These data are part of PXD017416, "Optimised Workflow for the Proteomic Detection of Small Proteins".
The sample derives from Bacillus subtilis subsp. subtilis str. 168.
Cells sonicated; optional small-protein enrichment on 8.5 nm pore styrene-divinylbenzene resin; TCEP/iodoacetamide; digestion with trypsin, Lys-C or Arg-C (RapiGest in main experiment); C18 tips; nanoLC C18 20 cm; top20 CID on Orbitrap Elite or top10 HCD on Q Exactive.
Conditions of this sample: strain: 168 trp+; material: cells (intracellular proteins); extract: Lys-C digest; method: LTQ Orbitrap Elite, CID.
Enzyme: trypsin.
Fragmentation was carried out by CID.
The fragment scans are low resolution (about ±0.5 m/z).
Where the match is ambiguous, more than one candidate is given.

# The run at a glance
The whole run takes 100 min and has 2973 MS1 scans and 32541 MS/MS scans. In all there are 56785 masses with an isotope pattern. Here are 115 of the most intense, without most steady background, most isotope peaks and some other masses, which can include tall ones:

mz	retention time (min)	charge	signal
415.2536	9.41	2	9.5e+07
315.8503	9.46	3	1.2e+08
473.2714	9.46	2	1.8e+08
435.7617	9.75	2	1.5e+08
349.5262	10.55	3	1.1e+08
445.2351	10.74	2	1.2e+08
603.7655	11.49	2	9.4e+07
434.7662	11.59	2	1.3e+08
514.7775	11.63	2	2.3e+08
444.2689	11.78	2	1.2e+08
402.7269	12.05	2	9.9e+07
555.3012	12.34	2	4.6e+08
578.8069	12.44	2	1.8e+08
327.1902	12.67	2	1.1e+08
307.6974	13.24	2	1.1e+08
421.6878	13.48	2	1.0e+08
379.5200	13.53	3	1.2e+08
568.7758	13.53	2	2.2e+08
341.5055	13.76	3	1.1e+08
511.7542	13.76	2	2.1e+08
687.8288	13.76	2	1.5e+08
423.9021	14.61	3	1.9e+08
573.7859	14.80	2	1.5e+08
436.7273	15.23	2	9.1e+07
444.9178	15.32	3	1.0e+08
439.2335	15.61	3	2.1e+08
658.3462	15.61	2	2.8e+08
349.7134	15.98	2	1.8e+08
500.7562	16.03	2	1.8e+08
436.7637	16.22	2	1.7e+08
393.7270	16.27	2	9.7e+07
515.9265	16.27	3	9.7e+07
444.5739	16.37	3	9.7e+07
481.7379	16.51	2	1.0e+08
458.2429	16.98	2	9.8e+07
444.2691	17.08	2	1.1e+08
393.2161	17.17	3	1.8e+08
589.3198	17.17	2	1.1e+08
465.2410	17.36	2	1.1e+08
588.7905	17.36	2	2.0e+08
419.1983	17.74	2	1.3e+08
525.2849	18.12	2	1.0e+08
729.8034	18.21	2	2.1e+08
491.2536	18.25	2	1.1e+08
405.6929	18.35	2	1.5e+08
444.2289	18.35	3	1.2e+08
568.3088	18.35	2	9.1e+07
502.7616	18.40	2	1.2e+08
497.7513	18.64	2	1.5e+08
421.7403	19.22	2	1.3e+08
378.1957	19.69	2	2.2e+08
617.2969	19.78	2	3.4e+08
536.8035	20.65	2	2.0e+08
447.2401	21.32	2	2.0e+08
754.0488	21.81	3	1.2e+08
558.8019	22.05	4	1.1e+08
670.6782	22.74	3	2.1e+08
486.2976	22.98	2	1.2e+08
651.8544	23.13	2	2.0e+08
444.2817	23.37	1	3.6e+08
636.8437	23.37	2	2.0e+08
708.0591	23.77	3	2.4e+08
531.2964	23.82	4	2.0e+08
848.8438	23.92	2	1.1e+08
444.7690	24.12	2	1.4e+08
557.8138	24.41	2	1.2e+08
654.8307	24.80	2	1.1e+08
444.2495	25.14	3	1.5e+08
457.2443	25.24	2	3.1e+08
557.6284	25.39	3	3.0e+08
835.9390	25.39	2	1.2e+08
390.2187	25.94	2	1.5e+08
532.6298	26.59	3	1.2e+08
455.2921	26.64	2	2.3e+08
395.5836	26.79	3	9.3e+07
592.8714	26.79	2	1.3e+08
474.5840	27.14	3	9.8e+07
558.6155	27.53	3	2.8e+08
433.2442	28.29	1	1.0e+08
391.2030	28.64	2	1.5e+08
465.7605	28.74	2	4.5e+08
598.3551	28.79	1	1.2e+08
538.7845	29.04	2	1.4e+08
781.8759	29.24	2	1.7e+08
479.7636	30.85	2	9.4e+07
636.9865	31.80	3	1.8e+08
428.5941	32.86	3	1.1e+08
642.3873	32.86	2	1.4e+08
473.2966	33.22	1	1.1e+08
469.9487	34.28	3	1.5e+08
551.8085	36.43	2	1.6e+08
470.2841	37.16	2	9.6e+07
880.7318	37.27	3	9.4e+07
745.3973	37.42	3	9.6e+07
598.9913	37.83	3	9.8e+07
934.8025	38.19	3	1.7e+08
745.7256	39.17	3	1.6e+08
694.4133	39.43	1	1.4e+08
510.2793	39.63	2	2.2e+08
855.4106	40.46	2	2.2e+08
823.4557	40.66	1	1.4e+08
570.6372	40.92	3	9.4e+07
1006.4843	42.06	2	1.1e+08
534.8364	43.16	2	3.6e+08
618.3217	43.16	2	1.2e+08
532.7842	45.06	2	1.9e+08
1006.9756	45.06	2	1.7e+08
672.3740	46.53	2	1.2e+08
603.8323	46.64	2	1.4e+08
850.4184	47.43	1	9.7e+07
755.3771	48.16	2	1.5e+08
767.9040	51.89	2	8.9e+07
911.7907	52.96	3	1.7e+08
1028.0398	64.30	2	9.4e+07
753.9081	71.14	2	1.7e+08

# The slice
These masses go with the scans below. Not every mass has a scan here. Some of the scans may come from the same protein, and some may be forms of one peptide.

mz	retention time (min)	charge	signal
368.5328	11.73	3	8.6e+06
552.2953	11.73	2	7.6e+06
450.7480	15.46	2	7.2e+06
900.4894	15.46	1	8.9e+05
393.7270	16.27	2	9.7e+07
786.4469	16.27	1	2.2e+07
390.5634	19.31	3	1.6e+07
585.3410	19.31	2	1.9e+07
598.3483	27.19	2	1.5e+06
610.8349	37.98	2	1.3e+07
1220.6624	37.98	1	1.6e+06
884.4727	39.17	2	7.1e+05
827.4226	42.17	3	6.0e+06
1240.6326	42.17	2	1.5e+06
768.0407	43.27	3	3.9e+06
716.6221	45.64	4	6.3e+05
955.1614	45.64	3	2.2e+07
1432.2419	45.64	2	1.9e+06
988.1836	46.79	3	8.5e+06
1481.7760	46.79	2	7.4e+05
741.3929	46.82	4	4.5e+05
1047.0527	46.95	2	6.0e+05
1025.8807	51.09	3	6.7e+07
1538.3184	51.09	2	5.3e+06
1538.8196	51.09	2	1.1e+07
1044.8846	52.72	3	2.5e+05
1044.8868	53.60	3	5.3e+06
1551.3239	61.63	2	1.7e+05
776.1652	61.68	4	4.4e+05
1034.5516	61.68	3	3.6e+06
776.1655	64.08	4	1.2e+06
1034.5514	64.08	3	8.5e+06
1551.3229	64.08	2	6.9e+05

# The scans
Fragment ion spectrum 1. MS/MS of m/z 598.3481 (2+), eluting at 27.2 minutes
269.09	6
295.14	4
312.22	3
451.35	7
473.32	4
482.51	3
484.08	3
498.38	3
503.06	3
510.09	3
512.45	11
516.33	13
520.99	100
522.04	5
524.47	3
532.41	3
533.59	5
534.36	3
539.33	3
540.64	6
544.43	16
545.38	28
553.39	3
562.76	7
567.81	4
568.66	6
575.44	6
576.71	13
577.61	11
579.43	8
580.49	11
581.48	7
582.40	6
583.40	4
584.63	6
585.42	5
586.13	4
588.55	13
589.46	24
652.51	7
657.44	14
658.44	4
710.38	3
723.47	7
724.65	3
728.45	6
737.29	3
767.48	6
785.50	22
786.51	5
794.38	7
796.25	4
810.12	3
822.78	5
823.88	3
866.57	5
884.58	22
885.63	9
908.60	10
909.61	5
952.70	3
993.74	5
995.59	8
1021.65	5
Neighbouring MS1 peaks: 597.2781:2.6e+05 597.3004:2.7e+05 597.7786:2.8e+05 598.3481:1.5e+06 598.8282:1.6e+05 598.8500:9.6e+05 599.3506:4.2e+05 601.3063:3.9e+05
Explained peaks:
y(4)	473.32
y(5)	544.43
y(6)	657.44
y(7)	728.45
y(8)	785.50
y(9)	884.58
y(10)²⁺	520.99
b(2)	312.22
b(5)	539.33
b(6)	652.51
b(7)	723.47
b(9)	908.60
b(10)	1021.65
y(8)-H2O	767.48
y(9)-H2O	866.57
b(2)-NH3	295.14
b(4)-NH3	451.35
p-H2O²⁺	589.46
y(6)+i	658.44
b(7)+i	724.65
y(8)+i	786.51
y(9)+i	885.63
b(9)+i	909.61
Proposed sequence: (+26.02)-ERVGAIAANIR
Confidence: high, 85%
From: Large ribosomal subunit protein uL6 (rplF, P46898)

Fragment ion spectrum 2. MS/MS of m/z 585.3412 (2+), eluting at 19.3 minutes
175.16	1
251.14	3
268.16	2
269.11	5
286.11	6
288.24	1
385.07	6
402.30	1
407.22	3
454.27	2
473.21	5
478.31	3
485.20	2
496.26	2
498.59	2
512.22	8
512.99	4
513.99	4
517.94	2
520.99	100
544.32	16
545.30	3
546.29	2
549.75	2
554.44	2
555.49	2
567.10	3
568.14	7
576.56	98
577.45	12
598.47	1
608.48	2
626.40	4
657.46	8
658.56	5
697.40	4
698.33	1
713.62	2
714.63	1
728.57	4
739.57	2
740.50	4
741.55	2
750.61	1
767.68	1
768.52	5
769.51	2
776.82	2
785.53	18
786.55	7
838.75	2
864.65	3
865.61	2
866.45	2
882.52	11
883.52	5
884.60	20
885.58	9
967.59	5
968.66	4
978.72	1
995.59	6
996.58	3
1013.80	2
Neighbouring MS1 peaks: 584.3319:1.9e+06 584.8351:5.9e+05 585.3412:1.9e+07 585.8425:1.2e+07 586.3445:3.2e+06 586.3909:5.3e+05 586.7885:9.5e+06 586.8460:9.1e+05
Against scan 1, this peptide measures about 26.01 Da lighter. The peaks in common include that scan's y(4), y(5), y(6), y(7), y(8), y(9) and y(10)²⁺. Moved by the same mass: scan 1's b(2) to 286.11, b(6) to 626.40, b(7) to 697.40, b(9) to 882.52, b(10) to 995.59.
Explained peaks:
y(1)	175.16
y(2)	288.24
y(3)	402.30
y(4)	473.21
y(5)	544.32
y(6)	657.46
y(7)	728.57
y(8)	785.53
y(9)	884.60
y(10)²⁺	520.99
b(2)	286.11
b(6)	626.40
b(7)	697.40
b(9)	882.52
b(10)	995.59
b(2)-NH3	269.11
b(9)-H2O	864.65
a(8)	740.50
a(10)	967.59
p-H2O²⁺	576.56
y(5)+i	545.30
y(6)+i	658.56
b(7)+i	698.33
y(8)+i	786.55
b(9)-H2O+i	865.61
b(9)+i	883.52
y(9)+i	885.58
b(10)+i	996.58
Proposed sequence: ERVGAIAANIR
Confidence: very high, 99%
From: Large ribosomal subunit protein uL6 (rplF, P46898)

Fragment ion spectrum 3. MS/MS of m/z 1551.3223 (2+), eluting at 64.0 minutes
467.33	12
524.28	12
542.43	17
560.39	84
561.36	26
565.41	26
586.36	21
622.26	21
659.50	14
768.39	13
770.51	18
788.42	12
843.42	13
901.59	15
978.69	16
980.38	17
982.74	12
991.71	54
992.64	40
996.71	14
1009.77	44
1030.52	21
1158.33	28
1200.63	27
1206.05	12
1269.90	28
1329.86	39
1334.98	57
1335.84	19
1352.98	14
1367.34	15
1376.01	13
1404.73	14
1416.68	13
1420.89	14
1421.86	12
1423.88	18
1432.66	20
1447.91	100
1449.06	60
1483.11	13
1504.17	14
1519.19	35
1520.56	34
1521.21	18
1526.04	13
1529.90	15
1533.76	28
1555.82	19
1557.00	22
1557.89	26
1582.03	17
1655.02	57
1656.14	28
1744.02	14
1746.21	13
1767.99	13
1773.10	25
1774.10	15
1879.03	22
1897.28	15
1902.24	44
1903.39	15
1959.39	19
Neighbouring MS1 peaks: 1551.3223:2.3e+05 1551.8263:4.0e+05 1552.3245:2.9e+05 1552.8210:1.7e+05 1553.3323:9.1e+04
Explained peaks:
y(5)	560.39
y(6)	659.50
y(7)	788.42
y(8)	901.59
y(9)	1030.52
y(11)	1200.63
y(12)	1329.86
y(14)	1555.82
y(15)	1655.02
y(16)	1767.99
y(17)	1897.28
y(25)²⁺	1376.01
y(26)²⁺	1432.66
b(5)	565.41
b(9)	1009.77
b(12)	1334.98
b(13)	1447.91
b(16)	1773.10
b(17)	1902.24
b(18)	1959.39
b(18)²⁺	980.38
y(5)-H2O	542.43
y(7)-H2O	770.51
y(17)-H2O	1879.03
b(7)-NH3	768.39
b(9)-H2O	991.71
b(14)-NH3	1529.90
y(5)+i	561.36
b(9)-H2O+i	992.64
b(12)+i	1335.84
b(13)+i	1449.06
y(14)+i	1557.00
y(15)+i	1656.14
b(16)+i	1774.10
b(17)+i	1903.39
Proposed sequence: (+26.02)-LVLNVGYSHPVEIVPEEGIEIEVPSQTK
Confidence: high, 85%
From: Large ribosomal subunit protein uL6 (rplF, P46898)

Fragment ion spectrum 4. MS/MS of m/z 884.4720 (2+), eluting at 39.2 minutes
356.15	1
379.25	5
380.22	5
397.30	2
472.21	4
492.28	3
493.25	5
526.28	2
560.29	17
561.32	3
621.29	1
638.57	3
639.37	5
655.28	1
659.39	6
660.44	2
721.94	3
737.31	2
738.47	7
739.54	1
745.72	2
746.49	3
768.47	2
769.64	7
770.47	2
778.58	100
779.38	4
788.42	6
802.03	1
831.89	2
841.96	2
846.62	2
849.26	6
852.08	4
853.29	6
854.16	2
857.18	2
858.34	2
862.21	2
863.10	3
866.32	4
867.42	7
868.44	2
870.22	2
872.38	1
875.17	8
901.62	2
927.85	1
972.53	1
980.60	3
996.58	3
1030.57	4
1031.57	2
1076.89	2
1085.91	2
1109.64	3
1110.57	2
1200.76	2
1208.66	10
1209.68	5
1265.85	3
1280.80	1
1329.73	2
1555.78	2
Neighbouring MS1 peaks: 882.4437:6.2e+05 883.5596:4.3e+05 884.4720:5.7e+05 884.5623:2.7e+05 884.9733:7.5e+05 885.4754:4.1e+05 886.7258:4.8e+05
Relative to scan 3, this peptide measures about 1333.70 Da lighter. Shared peaks include scan 3's y(5), y(6), y(7), y(8), y(9), y(11) and y(14).
Explained peaks:
y(5)	560.29
y(6)	659.39
y(7)	788.42
y(8)	901.62
y(9)	1030.57
y(11)	1200.76
y(14)	1555.78
y(14)²⁺	778.58
b(7)	738.47
b(8)	867.42
b(9)	980.60
b(10)	1109.64
b(11)	1208.66
y(5)+i	561.32
y(6)+i	660.44
b(7)+i	739.54
b(8)+i	868.44
y(9)+i	1031.57
b(10)+i	1110.57
b(11)+i	1209.68
Proposed sequence: IVPEEGIEIEVPSQTK
Confidence: very high, 99%
From: Large ribosomal subunit protein uL6 (rplF, P46898)

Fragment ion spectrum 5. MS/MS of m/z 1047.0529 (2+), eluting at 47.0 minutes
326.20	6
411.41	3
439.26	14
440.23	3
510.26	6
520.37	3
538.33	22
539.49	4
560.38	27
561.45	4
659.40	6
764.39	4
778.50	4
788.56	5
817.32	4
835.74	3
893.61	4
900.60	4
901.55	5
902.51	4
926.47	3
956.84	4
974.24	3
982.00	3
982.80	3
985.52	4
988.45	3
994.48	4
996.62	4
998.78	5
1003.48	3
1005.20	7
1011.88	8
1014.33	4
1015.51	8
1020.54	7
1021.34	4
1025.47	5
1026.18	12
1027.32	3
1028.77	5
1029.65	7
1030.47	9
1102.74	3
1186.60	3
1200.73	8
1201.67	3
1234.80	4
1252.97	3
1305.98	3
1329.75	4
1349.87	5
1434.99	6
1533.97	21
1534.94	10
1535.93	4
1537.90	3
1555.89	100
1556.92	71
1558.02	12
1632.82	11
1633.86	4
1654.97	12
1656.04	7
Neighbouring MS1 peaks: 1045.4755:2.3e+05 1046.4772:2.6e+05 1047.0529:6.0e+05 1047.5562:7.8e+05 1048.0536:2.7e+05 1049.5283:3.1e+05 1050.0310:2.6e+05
Against scan 4, the neutral mass is about 325.16 Da heavier. Recurring here: that scan's y(5), y(6), y(7), y(8), y(9), y(11), y(14) and y(14)²⁺. Moved by the same mass: that scan's b(10) to 1434.99 (b(13) here), b(11) to 1533.97 (b(14) here).
Explained peaks:
y(5)	560.38
y(6)	659.40
y(7)	788.56
y(8)	901.55
y(9)	1030.47
y(11)	1200.73
y(12)	1329.75
y(14)	1555.89
y(14)²⁺	778.50
y(15)	1654.97
y(18)²⁺	998.78
b(3)	326.20
b(4)	439.26
b(5)	538.33
b(7)	764.39
b(8)	893.61
b(13)	1434.99
b(14)	1533.97
y(14)-H2O	1537.90
b(5)-H2O	520.37
a(4)	411.41
a(5)	510.26
b(4)+i	440.23
b(5)+i	539.49
y(5)+i	561.45
y(8)+i	902.51
y(11)+i	1201.67
b(14)+i	1534.94
y(14)+i	1556.92
y(15)+i	1656.04
Proposed sequence: PVEIVPEEGIEIEVPSQTK
Confidence: very high, 99%
From: Large ribosomal subunit protein uL6 (rplF, P46898)

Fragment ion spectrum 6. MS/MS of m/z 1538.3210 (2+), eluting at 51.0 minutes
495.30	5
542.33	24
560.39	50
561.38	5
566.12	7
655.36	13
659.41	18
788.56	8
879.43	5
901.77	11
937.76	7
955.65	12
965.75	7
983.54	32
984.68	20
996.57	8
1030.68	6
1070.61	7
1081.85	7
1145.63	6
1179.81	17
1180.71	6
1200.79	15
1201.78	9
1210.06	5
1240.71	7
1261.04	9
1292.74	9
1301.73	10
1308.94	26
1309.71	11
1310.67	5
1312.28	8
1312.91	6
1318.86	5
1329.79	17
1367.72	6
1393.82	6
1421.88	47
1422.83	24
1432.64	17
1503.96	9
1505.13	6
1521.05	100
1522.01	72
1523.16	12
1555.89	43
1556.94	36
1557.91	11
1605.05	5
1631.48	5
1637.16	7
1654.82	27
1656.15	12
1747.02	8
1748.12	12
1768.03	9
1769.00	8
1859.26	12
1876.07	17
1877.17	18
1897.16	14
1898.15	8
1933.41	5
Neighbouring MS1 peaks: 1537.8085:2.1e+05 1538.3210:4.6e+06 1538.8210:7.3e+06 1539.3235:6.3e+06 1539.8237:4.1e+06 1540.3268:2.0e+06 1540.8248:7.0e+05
Compared with scan 3, the neutral mass is about 26.00 Da lighter. The peaks in common include that scan's y(9), y(11), y(12), y(14), y(15), y(16), y(17) and y(26)²⁺. Moved by the same mass: scan 3's b(9) to 983.54, b(12) to 1308.94, b(13) to 1421.88, b(16) to 1747.02, b(17) to 1876.07.
Explained peaks:
y(5)	560.39
y(6)	659.41
y(7)	788.56
y(8)	901.77
y(9)	1030.68
y(11)	1200.79
y(12)	1329.79
y(14)	1555.89
y(15)	1654.82
y(16)	1768.03
y(17)	1897.16
y(22)²⁺	1240.71
y(24)²⁺	1318.86
y(26)²⁺	1432.64
b(9)	983.54
b(11)	1179.81
b(12)	1308.94
b(13)	1421.88
b(14)	1521.05
b(16)	1747.02
b(17)	1876.07
y(5)-H2O	542.33
y(12)-NH3	1312.91
b(9)-H2O	965.75
b(14)-NH3	1503.96
a(9)	955.65
a(13)	1393.82
y(5)+i	561.38
b(9)+i	984.68
b(11)+i	1180.71
y(11)+i	1201.78
b(13)+i	1422.83
b(14)-NH3+i	1505.13
b(14)+i	1522.01
y(14)+i	1556.94
y(16)+i	1769.00
b(17)+i	1877.17
y(17)+i	1898.15
Proposed sequence: LVLNVGYSHPVEIVPEEGIEIEVPSQTK
Confidence: very high, 99%
From: Large ribosomal subunit protein uL6 (rplF, P46898)

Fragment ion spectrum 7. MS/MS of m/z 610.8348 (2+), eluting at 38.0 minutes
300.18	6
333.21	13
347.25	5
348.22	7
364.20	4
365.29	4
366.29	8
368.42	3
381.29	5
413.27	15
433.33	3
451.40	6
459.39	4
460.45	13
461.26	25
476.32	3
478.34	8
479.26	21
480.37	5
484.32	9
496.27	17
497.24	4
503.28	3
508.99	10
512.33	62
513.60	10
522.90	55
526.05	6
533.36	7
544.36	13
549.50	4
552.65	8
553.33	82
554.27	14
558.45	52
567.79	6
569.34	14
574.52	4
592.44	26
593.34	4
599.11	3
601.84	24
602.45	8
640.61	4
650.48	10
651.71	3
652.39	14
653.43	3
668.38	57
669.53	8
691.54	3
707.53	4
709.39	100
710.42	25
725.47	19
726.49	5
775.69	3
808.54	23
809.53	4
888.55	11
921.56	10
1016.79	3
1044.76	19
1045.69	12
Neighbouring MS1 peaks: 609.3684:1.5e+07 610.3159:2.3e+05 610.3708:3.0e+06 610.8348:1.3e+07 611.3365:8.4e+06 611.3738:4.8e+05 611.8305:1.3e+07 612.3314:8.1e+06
Explained peaks:
y(3)	333.21
y(4)	496.27
y(5)	553.33
y(6)	652.39
y(7)	709.39
y(8)	808.54
y(9)	921.56
y(9)²⁺	461.26
b(3)	300.18
b(4)	413.27
b(5)	512.33
b(6)	569.34
b(7)	668.38
b(8)	725.47
b(9)	888.55
b(10)	1044.76
b(10)²⁺	522.90
b(11)²⁺	558.45
y(4)-H2O	478.34
y(4)-NH3	479.26
b(7)-H2O	650.48
b(8)-H2O	707.53
a(5)	484.32
p-H2O²⁺	601.84
y(4)-NH3+i	480.37
y(4)+i	497.24
y(5)+i	554.27
y(6)+i	653.43
b(7)+i	669.53
y(7)+i	710.42
b(8)+i	726.49
y(8)+i	809.53
b(10)+i	1045.69
Proposed sequence: GLELVGVGYRAS
Confidence: very high, 99%
From: Large ribosomal subunit protein uL6 (rplF, P46898)

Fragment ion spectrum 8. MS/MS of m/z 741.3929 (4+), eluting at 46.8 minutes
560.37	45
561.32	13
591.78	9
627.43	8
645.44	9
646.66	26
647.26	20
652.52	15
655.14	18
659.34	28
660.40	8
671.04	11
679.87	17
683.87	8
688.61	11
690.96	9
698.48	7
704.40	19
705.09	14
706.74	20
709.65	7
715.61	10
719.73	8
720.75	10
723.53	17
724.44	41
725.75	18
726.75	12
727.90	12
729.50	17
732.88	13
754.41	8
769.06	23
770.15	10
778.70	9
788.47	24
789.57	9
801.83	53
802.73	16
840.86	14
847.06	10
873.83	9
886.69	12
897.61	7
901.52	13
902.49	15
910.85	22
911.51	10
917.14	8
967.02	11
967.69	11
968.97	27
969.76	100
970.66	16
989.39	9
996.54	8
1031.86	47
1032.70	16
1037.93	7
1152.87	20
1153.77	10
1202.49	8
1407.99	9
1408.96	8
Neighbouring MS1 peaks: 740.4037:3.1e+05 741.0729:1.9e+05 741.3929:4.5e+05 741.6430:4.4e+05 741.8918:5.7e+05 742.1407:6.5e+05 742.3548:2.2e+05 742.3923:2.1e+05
Compared with scan 6, the neutral mass is about 113.08 Da lighter. Recurring here: scan 6's y(5), y(6), y(7) and y(8).
Explained peaks:
y(5)	560.37
y(6)	659.34
y(7)	788.47
y(8)	901.52
y(14)²⁺	778.70
b(12)²⁺	655.14
b(13)²⁺	704.40
b(17)²⁺	910.85
b(18)²⁺	967.02
b(19)²⁺	1031.86
b(21)²⁺	1152.87
b(22)²⁺	1202.49
y(19)-H2O²⁺	1037.93
y(5)+i	561.32
y(6)+i	660.40
y(7)+i	789.57
Proposed sequence: VLNVGYSHPVEIVPEEGIEIEVPSQTK
Confidence: very high, 99%
From: Large ribosomal subunit protein uL6 (rplF, P46898)

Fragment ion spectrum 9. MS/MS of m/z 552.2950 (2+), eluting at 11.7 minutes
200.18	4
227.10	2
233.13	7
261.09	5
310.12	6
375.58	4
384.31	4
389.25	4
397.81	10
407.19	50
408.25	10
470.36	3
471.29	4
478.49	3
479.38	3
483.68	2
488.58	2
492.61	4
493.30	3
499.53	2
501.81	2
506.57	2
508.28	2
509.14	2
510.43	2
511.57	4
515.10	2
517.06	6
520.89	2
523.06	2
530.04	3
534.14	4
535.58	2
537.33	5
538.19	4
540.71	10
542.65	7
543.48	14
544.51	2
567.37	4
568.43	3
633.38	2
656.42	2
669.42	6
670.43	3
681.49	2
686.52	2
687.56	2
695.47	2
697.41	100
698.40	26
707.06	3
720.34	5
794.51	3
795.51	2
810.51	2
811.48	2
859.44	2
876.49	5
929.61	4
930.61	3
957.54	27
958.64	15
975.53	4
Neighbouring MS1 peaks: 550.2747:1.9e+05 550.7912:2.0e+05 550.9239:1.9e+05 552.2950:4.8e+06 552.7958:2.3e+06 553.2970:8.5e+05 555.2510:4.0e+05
Explained peaks:
y(2)	310.12
y(3)	407.19
y(5)	633.38
y(6)	720.34
y(7)	876.49
y(8)	975.53
b(3)	384.31
b(4)	471.29
b(6)	697.41
b(7)	794.51
b(7)²⁺	397.81
y(3)-H2O	389.25
y(7)-NH3	859.44
a(2)	200.18
a(6)	669.42
b(8) or y(8)-H2O	957.54
p-H2O²⁺	543.48
y(3)+i	408.25
b(6)+i	698.40
b(7)+i	795.51
Proposed sequence: (+57.02)-AVRSPEPYK
Confidence: moderate, 80%
From: Large ribosomal subunit protein uL6 (rplF, P46898), if the peptide is right

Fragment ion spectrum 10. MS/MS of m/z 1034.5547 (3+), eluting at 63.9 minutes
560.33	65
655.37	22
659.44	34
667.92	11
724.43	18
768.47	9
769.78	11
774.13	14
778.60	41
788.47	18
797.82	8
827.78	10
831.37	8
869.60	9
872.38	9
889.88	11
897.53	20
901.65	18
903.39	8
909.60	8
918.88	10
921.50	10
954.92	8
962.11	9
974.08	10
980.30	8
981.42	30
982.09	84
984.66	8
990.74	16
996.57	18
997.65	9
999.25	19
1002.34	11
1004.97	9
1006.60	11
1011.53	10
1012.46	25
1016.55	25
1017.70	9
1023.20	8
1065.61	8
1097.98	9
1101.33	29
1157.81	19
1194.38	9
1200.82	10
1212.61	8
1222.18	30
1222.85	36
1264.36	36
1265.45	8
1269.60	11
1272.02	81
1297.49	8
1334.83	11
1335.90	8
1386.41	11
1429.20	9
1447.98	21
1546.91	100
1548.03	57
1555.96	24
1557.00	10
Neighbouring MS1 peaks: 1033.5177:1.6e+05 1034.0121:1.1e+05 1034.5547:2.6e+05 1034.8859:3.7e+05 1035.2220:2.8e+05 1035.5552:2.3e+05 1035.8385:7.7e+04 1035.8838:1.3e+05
Explained peaks:
y(5)	560.33
y(6)	659.44
y(7)	788.47
y(8)	901.65
y(11)	1200.82
y(14)	1555.96
y(14)²⁺	778.60
b(12)	1334.83
b(12)²⁺	667.92
b(13)	1447.98
b(13)²⁺	724.43
b(14)	1546.91
b(14)²⁺	774.13
b(18)²⁺	980.30
b(20)²⁺	1101.33
b(21)²⁺	1157.81
b(22)²⁺	1222.18
b(23)²⁺	1272.02
b(7)-NH3	768.47
y(22)³⁺ or y(15)²⁺	827.78
b(12)+i	1335.90
b(14)+i	1548.03
y(14)+i	1557.00
Proposed sequence: (+26.02)-LVLNVGYSHPVEIVPEEGIEIEVPSQTK
Confidence: very low, 30%
From: Large ribosomal subunit protein uL6 (rplF, P46898), if the peptide is right

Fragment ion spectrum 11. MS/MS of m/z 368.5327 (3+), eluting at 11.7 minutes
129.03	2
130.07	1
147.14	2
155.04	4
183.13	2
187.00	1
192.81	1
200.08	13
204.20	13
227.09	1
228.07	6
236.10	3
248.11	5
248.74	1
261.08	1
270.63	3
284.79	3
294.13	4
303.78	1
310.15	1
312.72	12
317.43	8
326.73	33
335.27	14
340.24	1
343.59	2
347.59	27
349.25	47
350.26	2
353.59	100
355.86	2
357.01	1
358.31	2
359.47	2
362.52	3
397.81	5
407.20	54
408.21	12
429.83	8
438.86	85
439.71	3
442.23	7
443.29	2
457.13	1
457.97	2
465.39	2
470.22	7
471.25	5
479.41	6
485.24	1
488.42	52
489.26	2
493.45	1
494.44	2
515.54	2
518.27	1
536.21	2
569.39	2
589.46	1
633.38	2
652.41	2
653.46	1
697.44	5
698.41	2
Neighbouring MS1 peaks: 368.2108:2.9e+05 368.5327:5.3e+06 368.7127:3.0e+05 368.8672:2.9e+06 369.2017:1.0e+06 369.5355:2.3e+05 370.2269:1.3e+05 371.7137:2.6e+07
Explained peaks:
y(3)	407.20
y(3)²⁺	204.20
y(5)	633.38
y(5)²⁺	317.43
y(7)²⁺	438.86
y(8)²⁺	488.42
b(1)	129.03
b(2)	228.07
b(4)²⁺	236.10
b(5)²⁺	284.79
b(6)	697.44
b(6)²⁺	349.25
b(7)²⁺	397.81
a(2)	200.08
y(3)+i	408.21
b(6)+i	698.41
Proposed sequence: (+57.02)-AVRSPEPYK
Confidence: high, 85%
From: Large ribosomal subunit protein uL6 (rplF, P46898)

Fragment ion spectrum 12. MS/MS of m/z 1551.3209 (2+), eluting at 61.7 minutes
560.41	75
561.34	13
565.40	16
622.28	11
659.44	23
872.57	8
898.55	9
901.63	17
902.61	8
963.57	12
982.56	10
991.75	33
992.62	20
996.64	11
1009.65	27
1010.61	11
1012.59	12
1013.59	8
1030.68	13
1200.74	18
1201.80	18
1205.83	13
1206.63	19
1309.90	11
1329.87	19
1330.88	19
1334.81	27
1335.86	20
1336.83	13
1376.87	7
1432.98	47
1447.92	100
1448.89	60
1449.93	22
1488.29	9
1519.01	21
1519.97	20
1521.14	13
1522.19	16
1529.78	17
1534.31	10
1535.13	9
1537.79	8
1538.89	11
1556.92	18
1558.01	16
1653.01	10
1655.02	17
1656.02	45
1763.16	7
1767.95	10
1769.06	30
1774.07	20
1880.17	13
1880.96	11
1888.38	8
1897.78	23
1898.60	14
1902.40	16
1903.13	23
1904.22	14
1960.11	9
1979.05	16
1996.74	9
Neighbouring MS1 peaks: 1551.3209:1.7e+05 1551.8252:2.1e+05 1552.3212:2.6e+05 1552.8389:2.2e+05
Explained peaks:
y(5)	560.41
y(6)	659.44
y(8)	901.63
y(9)	1030.68
y(11)	1200.74
y(12)	1329.87
y(15)	1655.02
y(16)	1767.95
b(5)	565.40
b(8)	872.57
b(9)	1009.65
b(11)	1205.83
b(12)	1334.81
b(13)	1447.92
y(9)-H2O	1012.59
y(14)-NH3	1538.89
y(24)-H2O²⁺	1309.90
b(9)-H2O	991.75
a(14)	1519.01
y(5)+i	561.34
y(8)+i	902.61
b(9)+i	1010.61
y(12)+i	1330.88
b(12)+i	1335.86
b(13)+i	1448.89
Proposed sequence: (+26.02)-LVLNVGYSHPVEIVPEEGIEIEVPSQTK
Confidence: very low, 35%
From: Large ribosomal subunit protein uL6 (rplF, P46898), if the peptide is right

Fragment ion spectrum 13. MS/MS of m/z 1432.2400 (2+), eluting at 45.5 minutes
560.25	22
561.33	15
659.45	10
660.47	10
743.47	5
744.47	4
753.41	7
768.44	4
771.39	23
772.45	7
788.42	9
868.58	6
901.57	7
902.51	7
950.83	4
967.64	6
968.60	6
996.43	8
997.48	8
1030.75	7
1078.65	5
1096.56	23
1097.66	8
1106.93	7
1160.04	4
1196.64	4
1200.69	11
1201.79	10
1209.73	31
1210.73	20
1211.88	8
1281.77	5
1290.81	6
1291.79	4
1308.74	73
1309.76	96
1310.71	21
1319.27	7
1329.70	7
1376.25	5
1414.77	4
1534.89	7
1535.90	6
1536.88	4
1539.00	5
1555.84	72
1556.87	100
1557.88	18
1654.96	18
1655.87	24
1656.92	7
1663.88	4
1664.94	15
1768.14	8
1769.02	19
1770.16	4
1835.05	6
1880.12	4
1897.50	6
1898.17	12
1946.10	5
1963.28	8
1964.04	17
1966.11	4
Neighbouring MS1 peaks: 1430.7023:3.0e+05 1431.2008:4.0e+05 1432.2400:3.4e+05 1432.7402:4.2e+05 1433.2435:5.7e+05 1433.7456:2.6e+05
Relative to scan 8, this peptide measures about 99.08 Da lighter. Recurring here: that scan's y(5), y(6), y(7) and y(8).
Explained peaks:
y(5)	560.25
y(6)	659.45
y(7)	788.42
y(8)	901.57
y(11)	1200.69
y(12)	1329.70
y(14)	1555.84
y(15)	1654.96
b(7)	771.39
b(8)	868.58
b(9)	967.64
b(10)	1096.56
b(11)	1209.73
b(12)	1308.74
b(14)	1534.89
b(15)	1663.88
y(17)-NH3	1880.12
y(24)-H2O²⁺	1309.76
b(7)-H2O	753.41
b(10)-H2O	1078.65
b(12)-H2O	1290.81
b(18)-NH3	1946.10
a(7)	743.47
b(7)+i	772.45
b(10)+i	1097.66
y(11)+i	1201.79
b(11)+i	1210.73
b(14)+i	1535.90
Proposed sequence: LNVGYSHPVEIVPEEGIEIEVPSQTK
Confidence: very high, 99%
From: Large ribosomal subunit protein uL6 (rplF, P46898)

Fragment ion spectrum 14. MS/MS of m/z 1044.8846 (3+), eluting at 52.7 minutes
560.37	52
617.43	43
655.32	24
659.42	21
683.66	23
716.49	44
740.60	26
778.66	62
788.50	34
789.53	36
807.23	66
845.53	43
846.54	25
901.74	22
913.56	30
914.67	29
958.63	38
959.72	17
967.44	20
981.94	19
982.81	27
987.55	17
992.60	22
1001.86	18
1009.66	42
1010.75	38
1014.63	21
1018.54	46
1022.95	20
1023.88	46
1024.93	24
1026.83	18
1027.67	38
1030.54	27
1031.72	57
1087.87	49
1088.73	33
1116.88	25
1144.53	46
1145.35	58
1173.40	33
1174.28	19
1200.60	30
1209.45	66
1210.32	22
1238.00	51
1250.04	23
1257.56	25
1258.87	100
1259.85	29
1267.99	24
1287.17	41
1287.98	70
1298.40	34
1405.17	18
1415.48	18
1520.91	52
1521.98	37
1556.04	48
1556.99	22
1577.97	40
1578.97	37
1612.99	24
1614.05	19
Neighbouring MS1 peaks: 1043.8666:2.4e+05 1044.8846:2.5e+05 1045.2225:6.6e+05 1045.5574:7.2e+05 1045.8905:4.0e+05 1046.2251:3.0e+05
Explained peaks:
y(5)	560.37
y(6)	659.42
y(7)	788.50
y(8)	901.74
y(9)	1030.54
y(11)	1200.60
y(14)	1556.04
y(14)²⁺	778.66
y(20)²⁺	1144.53
b(12)²⁺	683.66
b(14)	1577.97
b(14)²⁺	789.53
b(17)²⁺	967.44
b(20)²⁺	1116.88
b(21)²⁺	1173.40
b(22)²⁺	1238.00
b(23)²⁺	1287.17
y(14)+i	1556.99
b(14)+i	1578.97
Proposed sequence: LVLNVGYSH(+57.02)PVEIVPEEGIEIEVPSQTK
Confidence: very low, 15%
Lower-ranked matches: LVLNVGYSHPVE(+57.02)IVPEEGIEIEVPSQTK, very low, 10%; (+57.02)-LVLNVGYSHPVEIVPEEGIEIEVPSQTK, very low, 5%
From: Large ribosomal subunit protein uL6 (rplF, P46898), if the peptide is right

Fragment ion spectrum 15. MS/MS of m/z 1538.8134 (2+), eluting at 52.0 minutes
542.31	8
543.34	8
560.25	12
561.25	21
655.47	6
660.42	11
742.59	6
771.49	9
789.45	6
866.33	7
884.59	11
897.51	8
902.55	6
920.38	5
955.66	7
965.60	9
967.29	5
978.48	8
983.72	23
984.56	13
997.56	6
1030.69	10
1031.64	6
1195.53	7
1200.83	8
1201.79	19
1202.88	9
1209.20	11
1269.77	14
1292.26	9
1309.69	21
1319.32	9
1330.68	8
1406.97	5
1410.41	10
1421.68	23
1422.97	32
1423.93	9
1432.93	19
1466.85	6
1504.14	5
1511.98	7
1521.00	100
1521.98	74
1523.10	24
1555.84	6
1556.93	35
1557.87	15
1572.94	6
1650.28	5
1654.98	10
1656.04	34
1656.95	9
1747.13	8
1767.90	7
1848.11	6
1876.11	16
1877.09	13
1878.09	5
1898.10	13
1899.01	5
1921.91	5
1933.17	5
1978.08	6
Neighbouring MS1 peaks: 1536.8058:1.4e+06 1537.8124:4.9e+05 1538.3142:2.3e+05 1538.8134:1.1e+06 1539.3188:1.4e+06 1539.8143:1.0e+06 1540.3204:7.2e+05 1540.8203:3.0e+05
Against scan 6, this peptide measures about 0.98 Da heavier. The peaks in common include scan 6's b(9), b(14), b(16), b(17), y(24)²⁺ and y(26)²⁺.
Explained peaks:
y(5)	561.25
y(6)	660.42
y(7)	789.45
y(8)	902.55
y(9)	1031.64
y(11)	1201.79
y(12)	1330.68
y(14)	1556.93
y(15)	1656.04
y(17)	1898.10
y(23)²⁺	1269.77
y(24)²⁺	1319.32
y(26)²⁺	1432.93
b(9)	983.72
b(14)	1521.00
b(16)	1747.13
b(17)	1876.11
b(18)	1933.17
b(18)²⁺	967.29
b(22)²⁺	1209.20
y(7)-H2O	771.49
y(8)-H2O	884.59
b(7)-NH3	742.59
b(9)-H2O	965.60
a(9)	955.66
a(17)	1848.11
b(9)+i	984.56
y(11)+i	1202.88
b(14)+i	1521.98
y(14)+i	1557.87
y(15)+i	1656.95
b(17)+i	1877.09
y(17)+i	1899.01
Proposed sequence: LVLNVGYSHPVEIVPEEGIEIEVPSQ(+0.98)TK
Confidence: high, 90%
From: Large ribosomal subunit protein uL6 (rplF, P46898)

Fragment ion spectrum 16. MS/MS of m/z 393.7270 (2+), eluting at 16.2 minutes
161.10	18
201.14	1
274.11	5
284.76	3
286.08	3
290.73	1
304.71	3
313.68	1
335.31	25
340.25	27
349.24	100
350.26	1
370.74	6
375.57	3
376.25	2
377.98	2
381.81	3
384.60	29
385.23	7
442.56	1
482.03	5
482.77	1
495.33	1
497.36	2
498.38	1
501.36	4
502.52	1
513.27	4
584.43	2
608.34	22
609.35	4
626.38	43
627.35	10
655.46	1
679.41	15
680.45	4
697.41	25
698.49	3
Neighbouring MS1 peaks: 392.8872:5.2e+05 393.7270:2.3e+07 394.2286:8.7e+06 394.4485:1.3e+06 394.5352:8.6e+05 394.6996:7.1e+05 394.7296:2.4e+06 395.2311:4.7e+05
Relative to scan 2, this peptide measures about 383.23 Da lighter. The peaks in common include scan 2's b(2), b(6) and b(7). Moved by the same mass: that scan's y(5) to 161.10 (y(2) here), y(6) to 274.11 (y(3) here), y(9) to 501.36 (y(6) here).
Explained peaks:
y(2)	161.10
y(3)	274.11
y(6)	501.36
b(2)	286.08
b(3)	385.23
b(5)	513.27
b(6)	626.38
b(7)	697.41
b(7)²⁺	349.24
b(6)-H2O	608.34
b(7)-H2O	679.41
b(7)-H2O²⁺	340.25
p-H2O²⁺	384.60
y(6)+i	502.52
b(6)+i	627.35
b(7)+i	698.49
Proposed sequence: ERVGAIAA
Confidence: very high, 99%
From: Large ribosomal subunit protein uL6 (rplF, P46898)

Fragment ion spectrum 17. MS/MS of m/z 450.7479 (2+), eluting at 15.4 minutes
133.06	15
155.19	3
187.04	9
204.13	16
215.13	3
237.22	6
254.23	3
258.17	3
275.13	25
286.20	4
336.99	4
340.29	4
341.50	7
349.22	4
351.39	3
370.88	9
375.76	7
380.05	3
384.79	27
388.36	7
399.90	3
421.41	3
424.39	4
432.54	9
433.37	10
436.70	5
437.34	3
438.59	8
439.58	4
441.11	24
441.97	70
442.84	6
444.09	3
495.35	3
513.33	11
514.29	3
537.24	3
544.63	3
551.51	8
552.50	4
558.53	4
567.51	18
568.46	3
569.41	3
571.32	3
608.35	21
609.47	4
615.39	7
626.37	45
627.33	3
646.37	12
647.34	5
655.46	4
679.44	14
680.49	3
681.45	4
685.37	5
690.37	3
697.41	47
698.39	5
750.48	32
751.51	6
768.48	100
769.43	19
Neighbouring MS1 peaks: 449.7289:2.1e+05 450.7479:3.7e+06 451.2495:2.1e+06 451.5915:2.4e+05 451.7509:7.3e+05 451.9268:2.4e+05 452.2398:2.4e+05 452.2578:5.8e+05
Compared with scan 16, the neutral mass is about 114.04 Da heavier. Shared peaks include scan 16's b(2), b(5), b(6) and b(7). Moved by the same mass: scan 16's y(2) to 275.13 (y(3) here), y(6) to 615.39 (y(7) here).
Explained peaks:
y(1)	133.06
y(2)	204.13
y(3)	275.13
y(7)	615.39
b(2)	286.20
b(5)	513.33
b(6)	626.37
b(7)	697.41
b(8)	768.48
b(8)²⁺	384.79
y(2)-NH3	187.04
b(5)-H2O	495.35
b(6)-H2O	608.35
b(7)-H2O	679.44
b(8)-H2O	750.48
p-H2O²⁺	441.97
b(5)+i	514.29
b(6)+i	627.33
b(7)+i	698.39
b(8)+i	769.43
Proposed sequence: ERVGAIAAN
Confidence: very high, 99%
From: Large ribosomal subunit protein uL6 (rplF, P46898)

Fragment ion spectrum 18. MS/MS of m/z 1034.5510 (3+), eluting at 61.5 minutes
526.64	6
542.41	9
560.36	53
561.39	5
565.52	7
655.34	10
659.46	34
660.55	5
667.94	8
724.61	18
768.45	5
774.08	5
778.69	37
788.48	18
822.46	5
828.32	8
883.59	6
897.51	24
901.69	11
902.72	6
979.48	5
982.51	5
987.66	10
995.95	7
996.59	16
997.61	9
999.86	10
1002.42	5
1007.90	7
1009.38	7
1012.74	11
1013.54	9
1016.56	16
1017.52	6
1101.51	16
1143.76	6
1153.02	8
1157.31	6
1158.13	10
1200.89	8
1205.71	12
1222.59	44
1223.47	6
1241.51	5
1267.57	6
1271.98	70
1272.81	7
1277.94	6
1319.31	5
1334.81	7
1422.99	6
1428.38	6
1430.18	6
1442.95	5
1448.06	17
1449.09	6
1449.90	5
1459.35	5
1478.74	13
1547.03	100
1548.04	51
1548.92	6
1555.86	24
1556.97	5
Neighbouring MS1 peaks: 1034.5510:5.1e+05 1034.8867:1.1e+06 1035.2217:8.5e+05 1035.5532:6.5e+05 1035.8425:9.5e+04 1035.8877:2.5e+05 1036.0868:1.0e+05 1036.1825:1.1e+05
Same neutral mass as scan 3, in a different charge state, but 3 min earlier. The peaks in common include scan 3's b(5), b(12), y(5), y(6), y(7), y(8), y(11) and y(14).
Explained peaks:
y(5)	560.36
y(6)	659.46
y(7)	788.48
y(8)	901.69
y(10)	1143.76
y(11)	1200.89
y(14)	1555.86
y(14)²⁺	778.69
b(5)	565.52
b(11)	1205.71
b(12)	1334.81
b(12)²⁺	667.94
b(13)²⁺	724.61
b(14)	1547.03
b(14)²⁺	774.08
b(15)²⁺	822.46
b(20)²⁺	1101.51
b(22)²⁺	1222.59
b(23)²⁺	1271.98
b(27)²⁺	1478.74
y(5)-H2O	542.41
y(8)-H2O	883.59
b(7)-NH3	768.45
y(5)+i	561.39
y(6)+i	660.55
y(8)+i	902.72
b(14)+i	1548.04
y(14)+i	1556.97
Proposed sequence: (+26.02)-LVLNVGYSHPVEIVPEEGIEIEVPSQTK
Confidence: moderate, 75%
From: Large ribosomal subunit protein uL6 (rplF, P46898), if the peptide is right

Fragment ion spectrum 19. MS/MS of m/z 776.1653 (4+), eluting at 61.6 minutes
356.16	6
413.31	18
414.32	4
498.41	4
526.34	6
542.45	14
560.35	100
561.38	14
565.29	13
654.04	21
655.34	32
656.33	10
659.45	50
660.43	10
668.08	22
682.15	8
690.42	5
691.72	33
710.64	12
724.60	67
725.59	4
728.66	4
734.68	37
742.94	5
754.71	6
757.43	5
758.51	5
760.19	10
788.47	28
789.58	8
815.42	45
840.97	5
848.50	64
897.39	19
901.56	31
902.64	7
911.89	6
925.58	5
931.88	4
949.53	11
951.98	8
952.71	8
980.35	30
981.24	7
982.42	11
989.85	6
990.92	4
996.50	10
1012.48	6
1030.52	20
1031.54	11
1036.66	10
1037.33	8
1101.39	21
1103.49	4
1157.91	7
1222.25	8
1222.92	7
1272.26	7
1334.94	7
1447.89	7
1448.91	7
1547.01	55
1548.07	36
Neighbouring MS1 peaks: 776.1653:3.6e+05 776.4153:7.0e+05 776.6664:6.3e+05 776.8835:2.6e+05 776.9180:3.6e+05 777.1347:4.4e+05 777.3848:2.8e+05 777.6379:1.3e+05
Explained peaks:
y(5)	560.35
y(6)	659.45
y(7)	788.47
y(8)	901.56
y(9)	1030.52
b(5)	565.29
b(12)²⁺	668.08
b(13)	1447.89
b(13)²⁺	724.60
b(14)	1547.01
b(17)²⁺	951.98
b(18)²⁺	980.35
b(19)²⁺	1036.66
b(20)²⁺	1101.39
b(21)²⁺	1157.91
b(22)²⁺	1222.25
y(5)+i	561.38
y(6)+i	660.43
y(7)+i	789.58
y(8)+i	902.64
y(9)+i	1031.54
b(13)+i	1448.91
b(14)+i	1548.07
Proposed sequence: (+26.02)-LVLNVGYSHPVEIVPEEGIEIEVPSQTK
Confidence: very low, 30%
From: Large ribosomal subunit protein uL6 (rplF, P46898), if the peptide is right

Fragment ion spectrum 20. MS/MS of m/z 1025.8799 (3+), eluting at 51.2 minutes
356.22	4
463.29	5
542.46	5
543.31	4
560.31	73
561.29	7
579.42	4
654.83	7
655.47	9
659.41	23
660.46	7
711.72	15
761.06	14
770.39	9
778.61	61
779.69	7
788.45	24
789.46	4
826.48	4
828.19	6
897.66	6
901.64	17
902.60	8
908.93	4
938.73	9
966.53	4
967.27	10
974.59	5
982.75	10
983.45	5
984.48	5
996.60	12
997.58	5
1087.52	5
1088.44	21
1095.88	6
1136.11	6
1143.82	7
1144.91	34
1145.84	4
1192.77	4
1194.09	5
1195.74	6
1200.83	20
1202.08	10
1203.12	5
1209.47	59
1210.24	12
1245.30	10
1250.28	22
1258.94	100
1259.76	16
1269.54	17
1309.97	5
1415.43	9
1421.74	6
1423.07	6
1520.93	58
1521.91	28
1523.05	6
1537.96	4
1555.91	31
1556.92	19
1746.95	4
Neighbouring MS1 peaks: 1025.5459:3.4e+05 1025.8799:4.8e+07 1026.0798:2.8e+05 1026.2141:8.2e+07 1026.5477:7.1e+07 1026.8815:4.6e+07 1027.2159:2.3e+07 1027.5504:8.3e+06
Same neutral mass as scan 6, in a different charge state and at about the same time. The peaks in common include that scan's b(14), b(16), y(5), y(6), y(7), y(8), y(11) and y(14).
Explained peaks:
y(4)	463.29
y(5)	560.31
y(6)	659.41
y(7)	788.45
y(8)	901.64
y(10)	1143.82
y(11)	1200.83
y(14)	1555.91
y(14)²⁺	778.61
y(15)²⁺	828.19
y(23)²⁺	1269.54
b(9)	983.45
b(12)²⁺	654.83
b(13)	1421.74
b(13)²⁺	711.72
b(14)	1520.93
b(14)²⁺	761.06
b(16)	1746.95
b(17)²⁺	938.73
b(18)²⁺	967.27
b(20)²⁺	1088.44
b(21)²⁺	1144.91
b(22)²⁺	1209.47
b(23)²⁺	1258.94
y(5)-H2O	542.46
y(7)-H2O	770.39
y(24)-H2O²⁺	1309.97
b(6)-NH3	579.42
b(9)-NH3	966.53
y(5)+i	561.29
y(6)+i	660.46
y(7)+i	789.46
y(8)+i	902.60
b(14)+i	1521.91
y(14)+i	1556.92
Proposed sequence: LVLNVGYSHPVEIVPEEGIEIEVPSQTK
Confidence: high, 90%
From: Large ribosomal subunit protein uL6 (rplF, P46898)

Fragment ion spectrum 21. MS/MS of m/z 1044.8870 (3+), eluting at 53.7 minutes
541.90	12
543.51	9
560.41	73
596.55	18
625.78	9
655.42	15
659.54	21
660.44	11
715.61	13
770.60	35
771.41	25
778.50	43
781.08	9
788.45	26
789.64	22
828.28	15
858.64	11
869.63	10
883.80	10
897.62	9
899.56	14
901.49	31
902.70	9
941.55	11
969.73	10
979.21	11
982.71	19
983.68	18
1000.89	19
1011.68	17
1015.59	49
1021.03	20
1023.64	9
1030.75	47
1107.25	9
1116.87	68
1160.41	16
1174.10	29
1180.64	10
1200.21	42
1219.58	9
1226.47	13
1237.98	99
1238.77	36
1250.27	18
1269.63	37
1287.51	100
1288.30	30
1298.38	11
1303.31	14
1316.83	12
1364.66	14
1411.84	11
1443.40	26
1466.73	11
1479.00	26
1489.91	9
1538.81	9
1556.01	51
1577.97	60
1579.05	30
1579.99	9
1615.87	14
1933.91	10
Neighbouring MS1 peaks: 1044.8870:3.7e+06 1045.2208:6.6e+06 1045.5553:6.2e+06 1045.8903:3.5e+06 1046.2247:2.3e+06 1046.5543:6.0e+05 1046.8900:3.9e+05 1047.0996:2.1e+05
Explained peaks:
y(5)	560.41
y(6)	659.54
y(7)	788.45
y(8)	901.49
y(9)	1030.75
y(14)	1556.01
y(14)²⁺	778.50
y(15)²⁺	828.28
y(23)²⁺	1269.63
b(5)	596.55
b(13)	1479.00
b(14)	1577.97
b(20)²⁺	1116.87
b(22)²⁺	1237.98
b(23)²⁺	1287.51
b(26)²⁺	1443.40
y(14)-NH3	1538.81
b(9)-NH3	1023.64
y(6)+i	660.44
b(14)+i	1579.05
Proposed sequence: (+57.02)-LVLNVGYSHPVEIVPEEGIEIEVPSQTK
Confidence: very low, 15%
Lower-ranked matches: LVLNVGYSHPVE(+57.02)IVPEEGIEIEVPSQTK, very low, 15%; LVLNVGYSH(+57.02)PVEIVPEEGIEIEVPSQTK, very low, 5%
From: Large ribosomal subunit protein uL6 (rplF, P46898), if the peptide is right

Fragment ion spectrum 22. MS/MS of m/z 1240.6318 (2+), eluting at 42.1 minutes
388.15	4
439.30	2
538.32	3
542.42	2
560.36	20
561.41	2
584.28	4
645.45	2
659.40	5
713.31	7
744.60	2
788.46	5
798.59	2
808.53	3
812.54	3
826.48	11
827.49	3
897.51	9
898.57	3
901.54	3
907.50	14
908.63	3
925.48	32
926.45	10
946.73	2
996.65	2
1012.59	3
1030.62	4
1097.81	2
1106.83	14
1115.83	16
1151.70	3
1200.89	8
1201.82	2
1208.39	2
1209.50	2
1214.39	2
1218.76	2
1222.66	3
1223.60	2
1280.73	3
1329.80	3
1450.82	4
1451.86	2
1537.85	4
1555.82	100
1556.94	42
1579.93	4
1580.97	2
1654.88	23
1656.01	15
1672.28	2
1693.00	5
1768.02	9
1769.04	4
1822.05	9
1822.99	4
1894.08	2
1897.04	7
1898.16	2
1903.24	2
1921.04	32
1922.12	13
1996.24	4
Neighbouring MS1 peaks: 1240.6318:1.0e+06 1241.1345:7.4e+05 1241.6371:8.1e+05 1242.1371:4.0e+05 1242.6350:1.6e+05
Compared with scan 13, the neutral mass is about 383.22 Da lighter. Recurring here: that scan's y(5), y(6), y(7), y(8), y(11), y(12), y(14) and y(15). Moved by the same mass: that scan's b(7) to 388.15 (b(3) here), b(9) to 584.28 (b(5) here), b(10) to 713.31 (b(6) here), b(11) to 826.48 (b(7) here), b(12) to 925.48 (b(8) here).
Explained peaks:
y(5)	560.36
y(6)	659.40
y(7)	788.46
y(8)	901.54
y(9)	1030.62
y(11)	1200.89
y(12)	1329.80
y(14)	1555.82
y(15)	1654.88
y(16)	1768.02
y(17)	1897.04
y(18)	1996.24
y(20)²⁺	1115.83
b(3)	388.15
b(5)	584.28
b(6)	713.31
b(7)	826.48
b(8)	925.48
b(10)	1151.70
b(11)	1280.73
b(13)	1450.82
b(14)	1579.93
b(15)	1693.00
b(16)	1822.05
b(17)	1921.04
y(5)-H2O	542.42
y(9)-H2O	1012.59
y(14)-H2O	1537.85
y(20)-H2O²⁺	1106.83
b(7)-H2O	808.53
b(8)-H2O	907.50
a(7)	798.59
a(8)	897.51
y(5)+i	561.41
b(7)+i	827.49
b(8)-H2O+i	908.63
b(8)+i	926.45
y(11)+i	1201.82
b(13)+i	1451.86
y(14)+i	1556.94
b(14)+i	1580.97
y(15)+i	1656.01
y(16)+i	1769.04
b(16)+i	1822.99
y(17)+i	1898.16
b(17)+i	1922.12
Proposed sequence: YSHPVEIVPEEGIEIEVPSQTK
Confidence: very high, 99%
From: Large ribosomal subunit protein uL6 (rplF, P46898)

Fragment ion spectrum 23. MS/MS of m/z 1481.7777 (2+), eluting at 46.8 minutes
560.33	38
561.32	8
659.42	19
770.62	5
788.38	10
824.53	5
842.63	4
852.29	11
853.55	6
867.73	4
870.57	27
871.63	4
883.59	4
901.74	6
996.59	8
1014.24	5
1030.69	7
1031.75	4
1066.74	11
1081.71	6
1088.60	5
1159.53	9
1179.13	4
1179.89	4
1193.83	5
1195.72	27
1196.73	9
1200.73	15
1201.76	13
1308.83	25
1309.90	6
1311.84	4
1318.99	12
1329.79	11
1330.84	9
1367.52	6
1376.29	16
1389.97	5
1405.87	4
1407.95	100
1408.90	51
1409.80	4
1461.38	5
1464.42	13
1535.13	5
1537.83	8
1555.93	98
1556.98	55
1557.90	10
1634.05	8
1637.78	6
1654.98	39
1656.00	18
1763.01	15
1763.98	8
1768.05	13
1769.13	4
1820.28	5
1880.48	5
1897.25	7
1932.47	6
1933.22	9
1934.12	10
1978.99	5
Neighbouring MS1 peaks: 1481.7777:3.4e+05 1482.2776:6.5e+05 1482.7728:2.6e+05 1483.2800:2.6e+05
The same neutral mass as scan 8, at another charge and at about the same time. Recurring here: scan 8's y(5), y(6), y(7) and y(8).
Explained peaks:
y(5)	560.33
y(6)	659.42
y(7)	788.38
y(8)	901.74
y(9)	1030.69
y(11)	1200.73
y(12)	1329.79
y(14)	1555.93
y(15)	1654.98
y(16)	1768.05
y(21)²⁺	1159.53
y(24)²⁺	1318.99
b(8)	870.57
b(10)	1066.74
b(11)	1195.72
b(12)	1308.83
b(13)	1407.95
b(15)	1634.05
b(16)	1763.01
b(18)	1933.22
y(8)-H2O	883.59
y(12)-H2O	1311.84
y(14)-H2O	1537.83
b(8)-NH3	853.55
b(13)-H2O	1389.97
a(8)	842.63
y(5)+i	561.32
b(8)+i	871.63
y(9)+i	1031.75
b(11)+i	1196.73
y(11)+i	1201.76
b(12)+i	1309.90
y(12)+i	1330.84
b(13)+i	1408.90
y(14)+i	1556.98
y(15)+i	1656.00
b(16)+i	1763.98
y(16)+i	1769.13
b(18)+i	1934.12
Proposed sequence: VLNVGYSHPVEIVPEEGIEIEVPSQTK
Confidence: very high, 99%
From: Large ribosomal subunit protein uL6 (rplF, P46898)

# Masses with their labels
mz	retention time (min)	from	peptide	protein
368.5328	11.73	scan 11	(+57.02)-AVRSPEPYK	rplF
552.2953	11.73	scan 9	(+57.02)-AVRSPEPYK (uncertain)	rplF, if the peptide is right
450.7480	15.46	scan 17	ERVGAIAAN	rplF
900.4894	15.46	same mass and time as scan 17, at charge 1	ERVGAIAAN	rplF
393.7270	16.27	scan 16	ERVGAIAA	rplF
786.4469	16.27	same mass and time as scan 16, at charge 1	ERVGAIAA	rplF
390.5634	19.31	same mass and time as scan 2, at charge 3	ERVGAIAANIR	rplF
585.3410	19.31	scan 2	ERVGAIAANIR	rplF
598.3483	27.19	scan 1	(+26.02)-ERVGAIAANIR	rplF
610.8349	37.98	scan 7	GLELVGVGYRAS	rplF
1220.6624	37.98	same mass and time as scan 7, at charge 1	GLELVGVGYRAS	rplF
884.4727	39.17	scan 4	IVPEEGIEIEVPSQTK	rplF
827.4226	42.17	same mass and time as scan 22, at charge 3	YSHPVEIVPEEGIEIEVPSQTK	rplF
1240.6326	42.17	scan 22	YSHPVEIVPEEGIEIEVPSQTK	rplF
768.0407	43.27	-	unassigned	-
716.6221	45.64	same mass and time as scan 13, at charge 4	LNVGYSHPVEIVPEEGIEIEVPSQTK	rplF
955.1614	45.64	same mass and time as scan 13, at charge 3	LNVGYSHPVEIVPEEGIEIEVPSQTK	rplF
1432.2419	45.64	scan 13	LNVGYSHPVEIVPEEGIEIEVPSQTK	rplF
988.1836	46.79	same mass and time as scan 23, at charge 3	VLNVGYSHPVEIVPEEGIEIEVPSQTK	rplF
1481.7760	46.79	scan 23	VLNVGYSHPVEIVPEEGIEIEVPSQTK	rplF
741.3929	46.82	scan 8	VLNVGYSHPVEIVPEEGIEIEVPSQTK	rplF
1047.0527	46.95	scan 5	PVEIVPEEGIEIEVPSQTK	rplF
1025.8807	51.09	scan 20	LVLNVGYSHPVEIVPEEGIEIEVPSQTK	rplF
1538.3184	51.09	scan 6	LVLNVGYSHPVEIVPEEGIEIEVPSQTK	rplF
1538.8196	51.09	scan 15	LVLNVGYSHPVEIVPEEGIEIEVPSQ(+0.98)TK	rplF
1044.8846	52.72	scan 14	LVLNVGYSH(+57.02)PVEIVPEEGIEIEVPSQTK (only a guess)	rplF, if the peptide is right
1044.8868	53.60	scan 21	(+57.02)-LVLNVGYSHPVEIVPEEGIEIEVPSQTK (only a guess)	rplF, if the peptide is right
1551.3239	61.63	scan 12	(+26.02)-LVLNVGYSHPVEIVPEEGIEIEVPSQTK (only a guess)	rplF, if the peptide is right
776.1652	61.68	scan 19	(+26.02)-LVLNVGYSHPVEIVPEEGIEIEVPSQTK (only a guess)	rplF, if the peptide is right
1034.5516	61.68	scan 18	(+26.02)-LVLNVGYSHPVEIVPEEGIEIEVPSQTK (uncertain)	rplF, if the peptide is right
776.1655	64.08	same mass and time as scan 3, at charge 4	(+26.02)-LVLNVGYSHPVEIVPEEGIEIEVPSQTK	rplF
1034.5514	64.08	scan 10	(+26.02)-LVLNVGYSHPVEIVPEEGIEIEVPSQTK (only a guess)	rplF, if the peptide is right
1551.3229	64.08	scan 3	(+26.02)-LVLNVGYSHPVEIVPEEGIEIEVPSQTK	rplF

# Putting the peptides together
- Scans 1, 2, 3, 4, 5, 6, 7, 8, 11, 13, 15, 16, 17, 20, 22 and 23: 11 peptides of Large ribosomal subunit protein uL6 (rplF, P46898). These scans cover residues 87-98, 104-131 and 140-159 of its 179 residues. Scans 9, 10, 12, 14, 18, 19 and 21 may belong here too.